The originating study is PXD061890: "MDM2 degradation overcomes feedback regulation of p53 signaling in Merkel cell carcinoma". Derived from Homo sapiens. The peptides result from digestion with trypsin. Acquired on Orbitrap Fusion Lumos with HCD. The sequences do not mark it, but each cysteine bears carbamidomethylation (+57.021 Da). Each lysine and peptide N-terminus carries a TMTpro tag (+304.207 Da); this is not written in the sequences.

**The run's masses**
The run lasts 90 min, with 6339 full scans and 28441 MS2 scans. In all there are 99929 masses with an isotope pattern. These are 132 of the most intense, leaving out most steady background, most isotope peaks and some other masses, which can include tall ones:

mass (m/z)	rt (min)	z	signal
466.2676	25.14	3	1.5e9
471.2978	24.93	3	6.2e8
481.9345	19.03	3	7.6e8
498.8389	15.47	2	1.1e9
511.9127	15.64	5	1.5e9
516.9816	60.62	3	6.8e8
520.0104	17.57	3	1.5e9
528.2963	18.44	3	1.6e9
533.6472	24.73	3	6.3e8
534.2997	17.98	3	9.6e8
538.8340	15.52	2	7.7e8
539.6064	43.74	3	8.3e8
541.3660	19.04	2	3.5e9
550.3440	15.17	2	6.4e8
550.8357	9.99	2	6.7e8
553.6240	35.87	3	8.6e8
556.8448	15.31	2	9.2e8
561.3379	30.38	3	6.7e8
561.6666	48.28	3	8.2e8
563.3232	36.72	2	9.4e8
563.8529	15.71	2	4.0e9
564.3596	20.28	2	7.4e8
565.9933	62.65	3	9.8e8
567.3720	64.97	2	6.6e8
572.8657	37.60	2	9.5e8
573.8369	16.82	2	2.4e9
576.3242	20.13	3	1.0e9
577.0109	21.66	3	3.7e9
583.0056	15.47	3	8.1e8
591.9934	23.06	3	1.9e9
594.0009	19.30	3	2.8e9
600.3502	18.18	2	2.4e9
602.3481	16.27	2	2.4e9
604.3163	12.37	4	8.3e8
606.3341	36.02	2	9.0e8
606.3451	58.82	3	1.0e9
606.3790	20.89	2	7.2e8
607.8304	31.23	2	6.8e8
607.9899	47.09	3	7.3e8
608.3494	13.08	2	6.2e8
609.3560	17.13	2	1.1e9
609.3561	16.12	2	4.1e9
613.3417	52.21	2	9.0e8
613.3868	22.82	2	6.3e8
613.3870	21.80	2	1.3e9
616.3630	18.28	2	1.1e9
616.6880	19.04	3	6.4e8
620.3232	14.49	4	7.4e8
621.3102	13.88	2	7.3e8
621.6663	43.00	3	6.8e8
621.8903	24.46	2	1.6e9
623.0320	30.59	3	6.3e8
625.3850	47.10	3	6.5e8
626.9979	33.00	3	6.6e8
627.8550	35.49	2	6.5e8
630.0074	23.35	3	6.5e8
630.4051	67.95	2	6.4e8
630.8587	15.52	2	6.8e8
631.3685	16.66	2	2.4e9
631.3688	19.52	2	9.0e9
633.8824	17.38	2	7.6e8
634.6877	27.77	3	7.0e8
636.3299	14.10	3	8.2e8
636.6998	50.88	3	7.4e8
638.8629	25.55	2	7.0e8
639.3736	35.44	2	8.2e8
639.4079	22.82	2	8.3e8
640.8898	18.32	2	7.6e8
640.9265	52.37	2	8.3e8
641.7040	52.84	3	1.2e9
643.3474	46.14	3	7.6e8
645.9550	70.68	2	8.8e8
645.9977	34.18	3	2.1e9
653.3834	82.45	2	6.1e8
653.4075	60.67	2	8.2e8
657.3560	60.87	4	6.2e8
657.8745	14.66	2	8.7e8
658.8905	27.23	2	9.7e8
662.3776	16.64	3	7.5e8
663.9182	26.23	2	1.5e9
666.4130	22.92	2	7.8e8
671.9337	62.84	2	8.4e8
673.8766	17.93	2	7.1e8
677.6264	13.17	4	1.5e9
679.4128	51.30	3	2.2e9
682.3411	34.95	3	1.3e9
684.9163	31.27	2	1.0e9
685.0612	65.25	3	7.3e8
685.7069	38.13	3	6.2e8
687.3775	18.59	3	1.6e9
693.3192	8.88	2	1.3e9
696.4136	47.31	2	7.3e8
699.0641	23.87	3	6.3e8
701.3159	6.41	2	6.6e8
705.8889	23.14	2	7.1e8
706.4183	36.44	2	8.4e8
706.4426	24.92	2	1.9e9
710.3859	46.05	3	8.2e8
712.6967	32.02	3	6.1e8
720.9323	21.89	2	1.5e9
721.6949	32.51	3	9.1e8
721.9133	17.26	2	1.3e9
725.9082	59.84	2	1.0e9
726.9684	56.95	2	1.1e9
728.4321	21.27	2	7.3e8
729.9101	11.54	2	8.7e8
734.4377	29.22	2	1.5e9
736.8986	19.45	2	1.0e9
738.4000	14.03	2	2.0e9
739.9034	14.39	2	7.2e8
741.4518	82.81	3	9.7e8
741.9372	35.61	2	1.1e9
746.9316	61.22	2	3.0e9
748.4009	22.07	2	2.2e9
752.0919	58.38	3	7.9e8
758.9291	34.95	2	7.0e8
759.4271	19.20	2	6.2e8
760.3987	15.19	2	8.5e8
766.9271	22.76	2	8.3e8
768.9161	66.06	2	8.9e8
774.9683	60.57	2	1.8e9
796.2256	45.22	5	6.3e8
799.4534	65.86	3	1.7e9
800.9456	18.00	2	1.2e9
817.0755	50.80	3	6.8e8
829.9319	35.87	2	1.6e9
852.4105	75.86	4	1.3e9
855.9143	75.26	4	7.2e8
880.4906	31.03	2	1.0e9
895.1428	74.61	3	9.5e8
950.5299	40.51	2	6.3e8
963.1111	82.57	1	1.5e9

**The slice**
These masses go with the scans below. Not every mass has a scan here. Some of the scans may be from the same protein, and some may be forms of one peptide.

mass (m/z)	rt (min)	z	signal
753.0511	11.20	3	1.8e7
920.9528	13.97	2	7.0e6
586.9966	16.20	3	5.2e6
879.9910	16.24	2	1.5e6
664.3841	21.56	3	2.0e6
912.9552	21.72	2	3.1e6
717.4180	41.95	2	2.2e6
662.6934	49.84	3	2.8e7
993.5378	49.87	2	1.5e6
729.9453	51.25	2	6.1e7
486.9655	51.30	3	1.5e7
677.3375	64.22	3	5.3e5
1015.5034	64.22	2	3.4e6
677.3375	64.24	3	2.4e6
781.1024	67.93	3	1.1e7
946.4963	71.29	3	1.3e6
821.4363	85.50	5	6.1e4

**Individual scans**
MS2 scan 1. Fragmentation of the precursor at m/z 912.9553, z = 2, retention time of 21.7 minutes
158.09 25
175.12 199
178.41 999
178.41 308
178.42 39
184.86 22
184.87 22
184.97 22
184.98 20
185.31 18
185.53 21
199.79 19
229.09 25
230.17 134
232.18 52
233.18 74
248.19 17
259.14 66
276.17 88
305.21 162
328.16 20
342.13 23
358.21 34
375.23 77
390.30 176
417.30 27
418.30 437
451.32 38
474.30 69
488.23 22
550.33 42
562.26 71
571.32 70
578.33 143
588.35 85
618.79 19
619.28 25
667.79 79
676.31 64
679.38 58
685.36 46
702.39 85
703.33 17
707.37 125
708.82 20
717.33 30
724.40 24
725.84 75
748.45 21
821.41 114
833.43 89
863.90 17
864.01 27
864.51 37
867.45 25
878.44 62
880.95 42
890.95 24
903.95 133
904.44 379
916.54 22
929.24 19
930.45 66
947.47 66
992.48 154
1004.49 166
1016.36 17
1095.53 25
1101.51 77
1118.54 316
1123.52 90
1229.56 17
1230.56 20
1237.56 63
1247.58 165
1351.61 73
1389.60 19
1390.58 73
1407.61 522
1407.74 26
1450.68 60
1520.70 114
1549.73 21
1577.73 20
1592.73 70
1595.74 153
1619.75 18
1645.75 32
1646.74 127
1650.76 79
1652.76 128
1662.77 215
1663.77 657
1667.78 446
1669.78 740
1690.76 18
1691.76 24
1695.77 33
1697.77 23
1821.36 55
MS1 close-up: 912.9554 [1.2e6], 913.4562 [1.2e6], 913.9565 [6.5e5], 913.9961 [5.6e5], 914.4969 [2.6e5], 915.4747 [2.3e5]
Peptide matches:
1) LCENGNMNNVVTR (99%)
Protein: Ubiquitin carboxyl-terminal hydrolase 15 (USP15, Q9Y4E8)
What each peak is: [(175.12, "y1+"), (276.17, "y2+"), (375.23, "y3+"), (474.30, "y4+"), (588.35, "y5+"), (702.39, "y6+"), (833.43, "y7+"), (947.47, "y8+"), (1004.49, "y9+"), (1118.54, "y10+"), (1247.58, "y11+"), (1407.61, "y12+"), (418.30, "b1+"), (578.33, "b2+"), (707.37, "b3+"), (821.41, "b4+"), (878.44, "b5+"), (992.48, "b6+"), (1123.52, "b7+"), (1237.56, "b8+"), (1351.61, "b9+"), (1450.68, "b10+"), (1549.73, "b11+"), (158.09, "y1-NH3+"), (259.14, "y2-NH3+"), (358.21, "y3-NH3+"), (571.32, "y5-NH3+"), (685.36, "y6-NH3+"), (930.45, "y8-NH3+"), (1101.51, "y10-NH3+"), (1229.56, "y11-H2O+"), (1230.56, "y11-NH3+"), (1389.60, "y12-H2O+"), (1390.58, "y12-NH3+"), (390.30, "a1+"), (550.33, "a2+"), (679.38, "a3+"), (1095.53, "a7+"), (903.95, "precursor-H2O++"), (904.44, "precursor-NH3++"), (229.09, "internal NN"), (328.16, "internal NNV"), (305.21, "tag ion")]

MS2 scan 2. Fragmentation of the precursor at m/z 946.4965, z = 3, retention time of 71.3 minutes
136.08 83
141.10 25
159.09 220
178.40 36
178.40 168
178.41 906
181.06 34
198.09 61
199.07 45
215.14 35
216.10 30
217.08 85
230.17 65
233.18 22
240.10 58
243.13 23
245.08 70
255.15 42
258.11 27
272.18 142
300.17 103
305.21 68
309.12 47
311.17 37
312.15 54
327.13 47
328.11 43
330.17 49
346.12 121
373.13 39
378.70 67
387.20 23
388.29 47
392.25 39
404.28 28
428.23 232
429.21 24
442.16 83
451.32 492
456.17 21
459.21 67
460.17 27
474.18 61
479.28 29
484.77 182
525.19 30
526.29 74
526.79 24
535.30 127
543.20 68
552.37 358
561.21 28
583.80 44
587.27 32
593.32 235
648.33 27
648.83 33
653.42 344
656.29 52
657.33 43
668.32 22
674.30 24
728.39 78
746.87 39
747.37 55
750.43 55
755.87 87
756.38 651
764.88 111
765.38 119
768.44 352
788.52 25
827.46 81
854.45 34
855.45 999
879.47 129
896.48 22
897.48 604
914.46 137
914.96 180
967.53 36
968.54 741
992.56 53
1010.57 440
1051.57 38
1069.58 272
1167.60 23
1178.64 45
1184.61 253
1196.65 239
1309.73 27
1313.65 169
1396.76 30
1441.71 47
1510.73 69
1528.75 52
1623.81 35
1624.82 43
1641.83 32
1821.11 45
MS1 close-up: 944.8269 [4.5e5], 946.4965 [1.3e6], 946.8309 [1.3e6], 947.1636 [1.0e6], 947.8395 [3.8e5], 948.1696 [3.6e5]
Peptide matches:
1) SSNYVLTDEQSLWIEDTTK (99%)
Protein: THO complex subunit 1 (THOC1, Q96FV9)
What each peak is: [(451.32, "y1+"), (552.37, "y2+"), (653.42, "y3+"), (768.44, "y4+"), (897.48, "y5+"), (1010.57, "y6+"), (1196.65, "y7+"), (1309.73, "y8+"), (1396.76, "y9+"), (392.25, "b1+"), (479.28, "b2+"), (593.32, "b3+"), (756.38, "b4+"), (855.45, "b5+"), (968.54, "b6+"), (1069.58, "b7+"), (1184.61, "b8+"), (1313.65, "b9+"), (1441.71, "b10+"), (1528.75, "b11+"), (1641.83, "b12+"), (750.43, "y4-H2O+"), (879.47, "y5-H2O+"), (992.56, "y6-H2O+"), (1178.64, "y7-H2O+"), (1051.57, "b7-H2O+"), (1510.73, "b11-H2O+"), (1623.81, "b12-H2O+"), (728.39, "a4+"), (827.46, "a5+"), (198.09, "internal QS-H2O"), (199.07, "internal TD-H2O"), (215.14, "internal LT"), (216.10, "internal QS"), (217.08, "internal TD"), (240.10, "internal EQ-H2O"), (243.13, "internal IE"), (245.08, "internal DE"), (258.11, "internal EQ"), (272.18, "internal LW-CO"), (300.17, "internal LW"), (312.15, "internal LTD-H2O"), (328.11, "internal TDE-H2O"), (330.17, "internal LTD"), (346.12, "internal TDE"), (373.13, "internal DEQ"), (387.20, "internal SLW"), (429.21, "internal WIE"), (459.21, "internal LTDE"), (460.17, "internal DEQS"), (474.18, "internal TDEQ"), (136.08, "imm(Y)"), (159.09, "imm(W)"), (305.21, "tag ion"), (1624.82, "b12-H2O+ iso1")]

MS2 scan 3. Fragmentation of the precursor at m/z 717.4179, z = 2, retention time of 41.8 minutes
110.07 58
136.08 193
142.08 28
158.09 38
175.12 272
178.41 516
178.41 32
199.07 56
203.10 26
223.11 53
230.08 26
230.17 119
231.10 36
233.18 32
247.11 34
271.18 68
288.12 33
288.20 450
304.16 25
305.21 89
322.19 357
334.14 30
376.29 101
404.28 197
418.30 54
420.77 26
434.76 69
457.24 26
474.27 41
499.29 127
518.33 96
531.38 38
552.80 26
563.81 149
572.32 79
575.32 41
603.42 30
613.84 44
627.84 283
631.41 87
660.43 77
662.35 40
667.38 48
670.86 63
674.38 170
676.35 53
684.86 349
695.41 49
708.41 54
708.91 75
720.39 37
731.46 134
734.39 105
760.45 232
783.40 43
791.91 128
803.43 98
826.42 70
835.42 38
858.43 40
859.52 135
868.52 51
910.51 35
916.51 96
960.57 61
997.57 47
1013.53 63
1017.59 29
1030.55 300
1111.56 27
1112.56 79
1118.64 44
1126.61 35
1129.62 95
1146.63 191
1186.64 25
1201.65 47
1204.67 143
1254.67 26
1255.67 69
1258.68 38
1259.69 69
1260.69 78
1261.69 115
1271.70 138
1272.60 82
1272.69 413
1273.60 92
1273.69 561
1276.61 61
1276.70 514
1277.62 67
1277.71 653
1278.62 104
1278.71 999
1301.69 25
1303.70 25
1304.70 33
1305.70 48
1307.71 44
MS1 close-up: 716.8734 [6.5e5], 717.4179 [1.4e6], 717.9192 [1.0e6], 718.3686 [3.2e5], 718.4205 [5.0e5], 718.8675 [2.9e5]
Peptide matches:
1) VNLEVTGEIR (99%)
Protein: Arrestin domain-containing protein 3 (ARRDC3, Q96B67)
What each peak is: [(175.12, "y1+"), (288.20, "y2+"), (474.27, "y4+"), (575.32, "y5+"), (674.38, "y6+"), (803.43, "y7+"), (916.51, "y8+"), (1030.55, "y9+"), (404.28, "b1+"), (518.33, "b2+"), (631.41, "b3+"), (760.45, "b4+"), (859.52, "b5+"), (960.57, "b6+"), (1017.59, "b7+"), (1146.63, "b8+"), (158.09, "y1-NH3+"), (271.18, "y2-NH3+"), (457.24, "y4-NH3+"), (1013.53, "y9-NH3+"), (376.29, "a1+"), (603.42, "a3+"), (1118.64, "a8+"), (708.41, "precursor-H2O++"), (708.91, "precursor-NH3++"), (288.12, "internal TGE"), (305.21, "tag ion")]

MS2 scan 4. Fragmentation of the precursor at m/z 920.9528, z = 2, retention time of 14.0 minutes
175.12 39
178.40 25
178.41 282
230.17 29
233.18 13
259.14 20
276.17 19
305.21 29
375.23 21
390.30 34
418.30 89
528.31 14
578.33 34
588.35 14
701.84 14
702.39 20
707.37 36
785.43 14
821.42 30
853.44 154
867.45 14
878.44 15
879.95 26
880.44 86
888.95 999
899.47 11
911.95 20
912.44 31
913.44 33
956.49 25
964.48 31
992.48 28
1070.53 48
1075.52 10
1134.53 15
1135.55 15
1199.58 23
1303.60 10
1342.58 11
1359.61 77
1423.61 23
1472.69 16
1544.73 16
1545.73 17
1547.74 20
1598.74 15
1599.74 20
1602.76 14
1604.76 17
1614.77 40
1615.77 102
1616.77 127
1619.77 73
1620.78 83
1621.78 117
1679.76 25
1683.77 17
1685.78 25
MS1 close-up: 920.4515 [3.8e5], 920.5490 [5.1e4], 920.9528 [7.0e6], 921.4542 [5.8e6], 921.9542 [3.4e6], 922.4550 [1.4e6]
Against scan 1, this peptide measures about 16.00 Da heavier. Recurring here: scan 1's b4+, b5+, b6+, y1+, y2+, y3+, y5+ and y6+. Moved by the same mass: that scan's y10+ to 1134.53, y12+ to 1423.61.
Peptide matches:
1) LCENGNM(ox)NNVVTR (99%)
Protein: Ubiquitin carboxyl-terminal hydrolase 15 (USP15, Q9Y4E8)
What each peak is: [(175.12, "y1+"), (276.17, "y2+"), (375.23, "y3+"), (588.35, "y5+"), (702.39, "y6+"), (1134.53, "y10+"), (1423.61, "y12+"), (418.30, "b1+"), (578.33, "b2+"), (707.37, "b3+"), (821.42, "b4+"), (878.44, "b5+"), (992.48, "b6+"), (259.14, "y2-NH3+"), (785.43, "y7-CH4SO+"), (899.47, "y8-CH4SO+"), (956.49, "y9-CH4SO+"), (1070.53, "y10-CH4SO+"), (1199.58, "y11-CH4SO+"), (1359.61, "y12-CH4SO+"), (1075.52, "b7-CH4SO+"), (1303.60, "b9-CH4SO+"), (1547.74, "b11-H2O+"), (390.30, "a1+"), (964.48, "a6+"), (888.95, "precursor-CH4SO++"), (911.95, "precursor-H2O++"), (912.44, "precursor-NH3++"), (305.21, "tag ion")]

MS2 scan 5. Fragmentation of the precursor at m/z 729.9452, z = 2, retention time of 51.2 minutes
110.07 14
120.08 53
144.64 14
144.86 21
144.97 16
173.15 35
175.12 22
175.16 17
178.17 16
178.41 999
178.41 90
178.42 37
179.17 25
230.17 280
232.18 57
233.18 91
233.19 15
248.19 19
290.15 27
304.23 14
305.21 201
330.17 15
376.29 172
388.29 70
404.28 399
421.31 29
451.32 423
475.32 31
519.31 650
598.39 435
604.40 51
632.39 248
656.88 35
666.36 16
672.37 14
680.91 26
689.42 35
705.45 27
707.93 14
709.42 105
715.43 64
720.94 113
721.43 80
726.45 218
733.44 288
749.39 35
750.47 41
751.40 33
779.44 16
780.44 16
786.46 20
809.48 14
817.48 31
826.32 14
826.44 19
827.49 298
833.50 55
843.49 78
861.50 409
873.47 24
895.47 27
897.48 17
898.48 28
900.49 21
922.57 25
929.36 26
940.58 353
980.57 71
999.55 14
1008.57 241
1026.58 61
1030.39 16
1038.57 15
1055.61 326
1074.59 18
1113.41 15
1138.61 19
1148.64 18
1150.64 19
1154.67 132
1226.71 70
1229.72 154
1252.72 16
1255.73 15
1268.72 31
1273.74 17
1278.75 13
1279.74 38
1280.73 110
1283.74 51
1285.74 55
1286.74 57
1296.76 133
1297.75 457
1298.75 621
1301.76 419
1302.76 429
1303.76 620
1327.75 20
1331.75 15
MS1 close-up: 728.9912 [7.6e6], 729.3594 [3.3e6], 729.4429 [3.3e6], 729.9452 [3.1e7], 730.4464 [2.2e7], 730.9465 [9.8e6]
Peptide matches:
1) VDLTQFK (99%)
Protein: Ketohexokinase (KHK, P50053)
What each peak is: [(451.32, "y1+"), (598.39, "y2+"), (726.45, "y3+"), (827.49, "y4+"), (940.58, "y5+"), (1055.61, "y6+"), (404.28, "b1+"), (519.31, "b2+"), (632.39, "b3+"), (733.44, "b4+"), (861.50, "b5+"), (1008.57, "b6+"), (709.42, "y3-NH3+"), (809.48, "y4-H2O+"), (922.57, "y5-H2O+"), (1038.57, "y6-NH3+"), (715.43, "b4-H2O+"), (843.49, "b5-H2O+"), (376.29, "a1+"), (604.40, "a3+"), (705.45, "a4+"), (833.50, "a5+"), (980.57, "a6+"), (720.94, "precursor-H2O++"), (721.43, "precursor-NH3++"), (330.17, "internal DLT"), (120.08, "imm(F)"), (305.21, "tag ion")]

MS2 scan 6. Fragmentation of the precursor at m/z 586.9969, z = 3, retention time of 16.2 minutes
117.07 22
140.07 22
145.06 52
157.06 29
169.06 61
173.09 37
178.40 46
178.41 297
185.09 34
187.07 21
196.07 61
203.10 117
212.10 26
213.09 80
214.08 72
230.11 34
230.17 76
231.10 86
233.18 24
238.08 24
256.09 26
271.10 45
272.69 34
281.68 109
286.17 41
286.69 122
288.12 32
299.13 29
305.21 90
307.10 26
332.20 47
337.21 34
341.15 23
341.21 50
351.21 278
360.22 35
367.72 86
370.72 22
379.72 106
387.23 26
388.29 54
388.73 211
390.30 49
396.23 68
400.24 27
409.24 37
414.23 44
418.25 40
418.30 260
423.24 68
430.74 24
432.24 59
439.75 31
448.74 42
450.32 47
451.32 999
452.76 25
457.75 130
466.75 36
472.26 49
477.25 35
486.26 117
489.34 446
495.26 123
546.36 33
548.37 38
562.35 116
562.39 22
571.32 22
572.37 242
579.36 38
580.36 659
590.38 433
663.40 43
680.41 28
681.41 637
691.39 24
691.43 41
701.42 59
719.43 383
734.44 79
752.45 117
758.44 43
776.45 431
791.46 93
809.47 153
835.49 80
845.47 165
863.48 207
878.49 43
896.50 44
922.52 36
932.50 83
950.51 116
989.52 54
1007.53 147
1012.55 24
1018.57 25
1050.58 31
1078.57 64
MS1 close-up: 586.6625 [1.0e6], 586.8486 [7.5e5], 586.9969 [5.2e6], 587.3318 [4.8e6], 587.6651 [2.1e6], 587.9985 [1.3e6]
Peptide matches:
1) LATEGSSGATEK (99%)
Protein: BSD domain-containing protein 1 (BSDC1, Q9NW68)
What each peak is: [(451.32, "y1+"), (580.36, "y2+"), (681.41, "y3+"), (341.21, "y3++"), (752.45, "y4+"), (809.47, "y5+"), (896.50, "y6+"), (418.30, "b1+"), (489.34, "b2+"), (590.38, "b3+"), (719.43, "b4+"), (776.45, "b5+"), (863.48, "b6+"), (950.51, "b7+"), (1007.53, "b8+"), (1078.57, "b9+"), (562.35, "y2-H2O+"), (281.68, "y2-H2O++"), (663.40, "y3-H2O+"), (332.20, "y3-H2O++"), (734.44, "y4-H2O+"), (367.72, "y4-H2O++"), (791.46, "y5-H2O+"), (396.23, "y5-H2O++"), (878.49, "y6-H2O+"), (439.75, "y6-H2O++"), (572.37, "b3-H2O+"), (701.42, "b4-H2O+"), (758.44, "b5-H2O+"), (845.47, "b6-H2O+"), (932.50, "b7-H2O+"), (989.52, "b8-H2O+"), (390.30, "a1+"), (562.39, "a3+"), (691.43, "a4+"), (835.49, "a6+"), (922.52, "a7+"), (1050.58, "a9+"), (117.07, "internal GS-CO"), (145.06, "internal GS"), (169.06, "internal EG-H2O"), (173.09, "internal AT"), (187.07, "internal EG"), (203.10, "internal TE-CO"), (212.10, "internal GAT-H2O"), (213.09, "internal TE-H2O"), (230.11, "internal GAT"), (231.10, "internal TE"), (288.12, "internal TEG"), (305.21, "tag ion")]

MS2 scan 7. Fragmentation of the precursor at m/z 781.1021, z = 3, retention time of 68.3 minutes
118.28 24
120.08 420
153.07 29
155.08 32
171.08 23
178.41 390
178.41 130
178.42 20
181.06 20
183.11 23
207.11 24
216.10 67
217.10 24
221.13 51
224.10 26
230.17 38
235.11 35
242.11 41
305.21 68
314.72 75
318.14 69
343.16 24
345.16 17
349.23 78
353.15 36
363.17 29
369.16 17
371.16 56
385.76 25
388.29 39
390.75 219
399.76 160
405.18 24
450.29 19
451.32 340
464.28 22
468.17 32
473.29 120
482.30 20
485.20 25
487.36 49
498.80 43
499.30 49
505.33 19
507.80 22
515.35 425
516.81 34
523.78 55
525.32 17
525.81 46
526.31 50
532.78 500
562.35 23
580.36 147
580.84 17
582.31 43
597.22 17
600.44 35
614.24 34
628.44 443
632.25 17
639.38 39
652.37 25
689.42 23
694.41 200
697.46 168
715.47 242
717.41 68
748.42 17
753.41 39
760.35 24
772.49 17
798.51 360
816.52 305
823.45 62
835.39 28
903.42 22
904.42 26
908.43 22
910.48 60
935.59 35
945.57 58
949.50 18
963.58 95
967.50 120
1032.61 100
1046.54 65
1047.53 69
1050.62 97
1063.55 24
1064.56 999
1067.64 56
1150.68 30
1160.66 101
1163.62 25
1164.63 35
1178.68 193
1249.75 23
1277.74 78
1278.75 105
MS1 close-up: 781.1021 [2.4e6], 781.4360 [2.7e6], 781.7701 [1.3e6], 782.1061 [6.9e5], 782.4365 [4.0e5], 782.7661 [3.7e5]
Peptide matches:
1) PLLSTFSQVPGSENEK (99%)
Protein: THO complex subunit 1 (THOC1, Q96FV9)
What each peak is: [(451.32, "y1+"), (580.36, "y2+"), (694.41, "y3+"), (823.45, "y4+"), (910.48, "y5+"), (967.50, "y6+"), (1064.56, "y7+"), (532.78, "y7++"), (1163.62, "y8+"), (582.31, "y8++"), (515.35, "b2+"), (628.44, "b3+"), (715.47, "b4+"), (816.52, "b5+"), (963.58, "b6+"), (1050.62, "b7+"), (1178.68, "b8+"), (1277.74, "b9+"), (562.35, "y2-H2O+"), (949.50, "y6-H2O+"), (1046.54, "y7-H2O+"), (1047.53, "y7-NH3+"), (523.78, "y7-H2O++"), (697.46, "b4-H2O+"), (798.51, "b5-H2O+"), (945.57, "b6-H2O+"), (1032.61, "b7-H2O+"), (1160.66, "b8-H2O+"), (487.36, "a2+"), (600.44, "a3+"), (935.59, "a6+"), (1150.68, "a8+"), (1249.75, "a9+"), (155.08, "internal PG"), (207.11, "internal FS-CO"), (216.10, "internal SQ"), (217.10, "internal FS-H2O"), (224.10, "internal PGS-H2O"), (235.11, "internal FS"), (242.11, "internal PGS"), (345.16, "internal FSQ-H2O"), (363.17, "internal FSQ"), (371.16, "internal PGSE"), (485.20, "internal PGSEN"), (614.24, "internal PGSENE"), (120.08, "imm(F)"), (305.21, "tag ion"), (1164.63, "y8+ iso1"), (1278.75, "b9+ iso1")]

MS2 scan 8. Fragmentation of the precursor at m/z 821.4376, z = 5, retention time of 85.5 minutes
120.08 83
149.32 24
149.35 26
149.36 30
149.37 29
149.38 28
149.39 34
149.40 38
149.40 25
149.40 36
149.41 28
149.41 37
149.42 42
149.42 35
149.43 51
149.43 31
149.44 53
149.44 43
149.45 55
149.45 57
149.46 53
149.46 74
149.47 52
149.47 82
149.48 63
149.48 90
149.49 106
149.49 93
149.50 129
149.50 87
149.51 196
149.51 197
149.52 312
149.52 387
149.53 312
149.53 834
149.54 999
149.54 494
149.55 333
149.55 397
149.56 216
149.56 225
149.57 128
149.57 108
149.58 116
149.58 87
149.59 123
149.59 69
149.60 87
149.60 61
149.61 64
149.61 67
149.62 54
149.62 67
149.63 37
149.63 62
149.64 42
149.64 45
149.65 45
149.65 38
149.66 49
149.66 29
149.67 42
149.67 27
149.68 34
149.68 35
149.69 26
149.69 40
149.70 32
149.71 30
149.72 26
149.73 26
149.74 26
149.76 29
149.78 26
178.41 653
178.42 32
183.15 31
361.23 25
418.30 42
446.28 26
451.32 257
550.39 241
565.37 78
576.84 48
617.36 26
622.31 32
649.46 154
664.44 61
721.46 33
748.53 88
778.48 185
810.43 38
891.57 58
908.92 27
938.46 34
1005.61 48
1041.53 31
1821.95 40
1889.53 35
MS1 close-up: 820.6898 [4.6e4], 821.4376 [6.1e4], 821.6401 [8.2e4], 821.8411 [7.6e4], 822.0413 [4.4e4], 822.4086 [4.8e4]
Peptide matches:
1) LFVGGLNFNTDEQALEDHFSSFGPISEVVVVK (90%)
Protein: RNA-binding protein 3 (RBM3, P98179)
What each peak is: [(451.32, "y1+"), (550.39, "y2+"), (649.46, "y3+"), (748.53, "y4+"), (418.30, "b1+"), (565.37, "b2+"), (664.44, "b3+"), (721.46, "b4+"), (778.48, "b5+"), (891.57, "b6+"), (1005.61, "b7+"), (120.08, "imm(F)")]

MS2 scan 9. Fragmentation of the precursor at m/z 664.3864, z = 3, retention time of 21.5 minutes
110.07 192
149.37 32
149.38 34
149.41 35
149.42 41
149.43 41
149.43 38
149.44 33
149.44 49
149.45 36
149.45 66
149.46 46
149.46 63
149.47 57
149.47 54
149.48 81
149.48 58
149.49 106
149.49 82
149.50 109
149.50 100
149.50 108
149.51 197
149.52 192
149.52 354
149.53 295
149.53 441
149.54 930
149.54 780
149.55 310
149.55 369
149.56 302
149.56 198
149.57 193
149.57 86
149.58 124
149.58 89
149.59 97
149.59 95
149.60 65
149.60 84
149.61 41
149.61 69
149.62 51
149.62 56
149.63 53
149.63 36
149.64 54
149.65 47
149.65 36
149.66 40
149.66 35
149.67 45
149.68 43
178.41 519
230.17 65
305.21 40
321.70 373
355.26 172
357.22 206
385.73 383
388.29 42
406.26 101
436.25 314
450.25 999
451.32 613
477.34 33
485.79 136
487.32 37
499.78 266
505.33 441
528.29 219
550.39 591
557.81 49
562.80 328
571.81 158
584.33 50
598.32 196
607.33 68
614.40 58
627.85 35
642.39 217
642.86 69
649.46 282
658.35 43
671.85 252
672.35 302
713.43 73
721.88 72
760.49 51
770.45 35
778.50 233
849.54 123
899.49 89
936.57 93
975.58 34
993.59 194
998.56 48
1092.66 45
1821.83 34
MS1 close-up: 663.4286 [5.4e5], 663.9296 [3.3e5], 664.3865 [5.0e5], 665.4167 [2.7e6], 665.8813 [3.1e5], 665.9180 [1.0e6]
Peptide matches:
1) TVHAGEVGSAEVVK (99%)
Protein: Adenosine deaminase (ADA, P00813)
What each peak is: [(451.32, "y1+"), (550.39, "y2+"), (649.46, "y3+"), (778.50, "y4+"), (849.54, "y5+"), (936.57, "y6+"), (993.59, "y7+"), (1092.66, "y8+"), (406.26, "b1+"), (505.33, "b2+"), (642.39, "b3+"), (321.70, "b3++"), (713.43, "b4+"), (357.22, "b4++"), (770.45, "b5+"), (385.73, "b5++"), (899.49, "b6+"), (450.25, "b6++"), (998.56, "b7+"), (499.78, "b7++"), (528.29, "b8++"), (571.81, "b9++"), (607.33, "b10++"), (671.85, "b11++"), (760.49, "y4-H2O+"), (975.58, "y7-H2O+"), (487.32, "b2-H2O+"), (562.80, "b9-H2O++"), (598.32, "b10-H2O++"), (477.34, "a2+"), (614.40, "a3+"), (110.07, "imm(H)"), (305.21, "tag ion"), (672.35, "b11++ iso1")]

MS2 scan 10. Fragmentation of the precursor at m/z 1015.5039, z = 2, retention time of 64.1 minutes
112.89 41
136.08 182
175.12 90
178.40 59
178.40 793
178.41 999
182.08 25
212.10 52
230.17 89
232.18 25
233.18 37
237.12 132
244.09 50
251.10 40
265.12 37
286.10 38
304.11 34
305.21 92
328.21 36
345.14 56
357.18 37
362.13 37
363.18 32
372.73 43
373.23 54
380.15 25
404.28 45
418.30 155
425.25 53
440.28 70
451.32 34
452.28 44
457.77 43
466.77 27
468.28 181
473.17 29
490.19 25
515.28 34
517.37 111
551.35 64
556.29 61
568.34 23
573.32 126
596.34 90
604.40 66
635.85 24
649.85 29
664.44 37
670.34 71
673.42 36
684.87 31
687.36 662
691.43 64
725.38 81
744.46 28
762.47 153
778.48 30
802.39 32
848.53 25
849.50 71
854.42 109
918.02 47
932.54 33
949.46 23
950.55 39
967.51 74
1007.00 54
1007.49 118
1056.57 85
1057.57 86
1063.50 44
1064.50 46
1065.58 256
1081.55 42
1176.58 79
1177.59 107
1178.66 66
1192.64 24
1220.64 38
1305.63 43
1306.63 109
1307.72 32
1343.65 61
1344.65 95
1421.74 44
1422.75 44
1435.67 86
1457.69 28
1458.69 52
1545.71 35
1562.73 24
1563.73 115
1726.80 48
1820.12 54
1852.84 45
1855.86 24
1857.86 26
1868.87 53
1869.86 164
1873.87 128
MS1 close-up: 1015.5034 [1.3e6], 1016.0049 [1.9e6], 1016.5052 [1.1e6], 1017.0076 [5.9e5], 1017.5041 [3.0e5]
Peptide matches:
1) YQEELNFDNPLGMR (99%)
Protein: Ubiquitin carboxyl-terminal hydrolase 15 (USP15, Q9Y4E8)
What each peak is: [(175.12, "y1+"), (363.18, "y3+"), (573.32, "y5+"), (687.36, "y6+"), (802.39, "y7+"), (949.46, "y8+"), (1063.50, "y9+"), (1176.58, "y10+"), (1305.63, "y11+"), (1562.73, "y13+"), (468.28, "b1+"), (596.34, "b2+"), (725.38, "b3+"), (854.42, "b4+"), (967.51, "b5+"), (1081.55, "b6+"), (1343.65, "b8+"), (1457.69, "b9+"), (556.29, "y5-NH3+"), (670.34, "y6-NH3+"), (1545.71, "y13-NH3+"), (440.28, "a1+"), (568.34, "a2+"), (357.18, "internal ELN"), (136.08, "imm(Y)"), (305.21, "tag ion"), (1064.50, "y9+ iso1"), (1177.59, "y10+ iso1"), (1344.65, "b8+ iso1")]

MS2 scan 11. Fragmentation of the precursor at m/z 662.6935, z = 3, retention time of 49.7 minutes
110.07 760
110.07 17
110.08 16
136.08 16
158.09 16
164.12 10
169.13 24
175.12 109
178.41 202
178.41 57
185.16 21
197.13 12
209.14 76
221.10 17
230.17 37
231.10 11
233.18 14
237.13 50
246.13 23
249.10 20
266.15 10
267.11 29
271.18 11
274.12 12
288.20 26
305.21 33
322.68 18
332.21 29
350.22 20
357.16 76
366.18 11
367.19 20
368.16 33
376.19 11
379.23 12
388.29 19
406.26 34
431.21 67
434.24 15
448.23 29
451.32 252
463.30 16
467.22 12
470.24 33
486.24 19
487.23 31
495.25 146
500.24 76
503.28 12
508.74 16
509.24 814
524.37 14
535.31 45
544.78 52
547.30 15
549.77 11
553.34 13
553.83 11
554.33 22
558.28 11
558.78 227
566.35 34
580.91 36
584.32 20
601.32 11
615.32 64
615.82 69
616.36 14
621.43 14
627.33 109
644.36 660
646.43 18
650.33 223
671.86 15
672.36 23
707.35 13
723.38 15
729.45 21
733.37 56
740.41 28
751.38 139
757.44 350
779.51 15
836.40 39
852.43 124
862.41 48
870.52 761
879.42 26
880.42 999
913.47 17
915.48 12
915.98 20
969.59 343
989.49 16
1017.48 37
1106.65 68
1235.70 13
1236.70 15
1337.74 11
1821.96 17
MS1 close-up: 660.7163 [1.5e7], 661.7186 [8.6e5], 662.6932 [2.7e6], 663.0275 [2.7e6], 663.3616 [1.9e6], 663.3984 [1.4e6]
Peptide matches:
1) TEDTEHVIIPVCLR (99%)
Protein: Ubiquitin carboxyl-terminal hydrolase 15 (USP15, Q9Y4E8)
What each peak is: [(175.12, "y1+"), (288.20, "y2+"), (448.23, "y3+"), (547.30, "y4+"), (644.36, "y5+"), (322.68, "y5++"), (757.44, "y6+"), (870.52, "y7+"), (969.59, "y8+"), (1106.65, "y9+"), (553.83, "y9++"), (1235.70, "y10+"), (406.26, "b1+"), (535.31, "b2+"), (650.33, "b3+"), (751.38, "b4+"), (880.42, "b5+"), (1017.48, "b6+"), (509.24, "b6++"), (558.78, "b7++"), (615.32, "b8++"), (671.86, "b9++"), (158.09, "y1-NH3+"), (271.18, "y2-NH3+"), (431.21, "y3-NH3+"), (627.33, "y5-NH3+"), (740.41, "y6-NH3+"), (733.37, "b4-H2O+"), (862.41, "b5-H2O+"), (500.24, "b6-H2O++"), (549.77, "b7-H2O++"), (723.38, "a4+"), (852.43, "a5+"), (989.49, "a6+"), (169.13, "internal PV-CO"), (197.13, "internal PV"), (209.14, "internal HV-CO"), (231.10, "internal TE"), (237.13, "internal HV"), (246.13, "internal CL-CO"), (249.10, "internal EH-H2O"), (267.11, "internal EH"), (274.12, "internal CL"), (350.22, "internal HVI"), (357.16, "internal PVC"), (366.18, "internal EHV"), (368.16, "internal TEH"), (463.30, "internal HVII"), (467.22, "internal TEHV"), (470.24, "internal IPVC"), (110.07, "imm(H)"), (305.21, "tag ion"), (615.82, "b8++ iso1"), (672.36, "b9++ iso1"), (1236.70, "y10+ iso1")]

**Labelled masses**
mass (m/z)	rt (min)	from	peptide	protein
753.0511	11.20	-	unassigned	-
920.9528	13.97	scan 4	LCENGNM(ox)NNVVTR	USP15
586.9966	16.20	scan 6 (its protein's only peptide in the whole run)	LATEGSSGATEK	BSDC1 (rests on one peptide)
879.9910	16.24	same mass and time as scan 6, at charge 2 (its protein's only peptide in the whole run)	LATEGSSGATEK	BSDC1 (rests on one peptide)
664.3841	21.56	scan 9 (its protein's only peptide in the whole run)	TVHAGEVGSAEVVK	ADA (rests on one peptide)
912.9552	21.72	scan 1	LCENGNMNNVVTR	USP15
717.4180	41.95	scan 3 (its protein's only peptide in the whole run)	VNLEVTGEIR	ARRDC3 (rests on one peptide)
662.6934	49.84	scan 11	TEDTEHVIIPVCLR	USP15
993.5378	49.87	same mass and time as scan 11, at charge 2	TEDTEHVIIPVCLR	USP15
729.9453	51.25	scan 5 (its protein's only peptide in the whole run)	VDLTQFK	KHK (rests on one peptide)
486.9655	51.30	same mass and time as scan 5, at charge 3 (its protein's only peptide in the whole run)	VDLTQFK	KHK (rests on one peptide)
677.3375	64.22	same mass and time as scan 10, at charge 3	YQEELNFDNPLGMR	USP15
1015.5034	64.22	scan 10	YQEELNFDNPLGMR	USP15
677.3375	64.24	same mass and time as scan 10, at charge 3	YQEELNFDNPLGMR	USP15
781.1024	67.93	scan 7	PLLSTFSQVPGSENEK	THOC1
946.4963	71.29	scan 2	SSNYVLTDEQSLWIEDTTK	THOC1
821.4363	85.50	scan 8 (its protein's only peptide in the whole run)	LFVGGLNFNTDEQALEDHFSSFGPISEVVVVK	RBM3 (rests on one peptide)

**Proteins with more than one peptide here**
- Scans 1, 4, 10 and 11: 3 peptides of Ubiquitin carboxyl-terminal hydrolase 15 (USP15, Q9Y4E8). These scans cover residues 138-150, 322-335 and 559-572 of its 981 residues.
- Scans 2 and 7: 2 peptides of THO complex subunit 1 (THOC1, Q96FV9). These scans cover residues 32-47 and 340-358 of its 657 residues.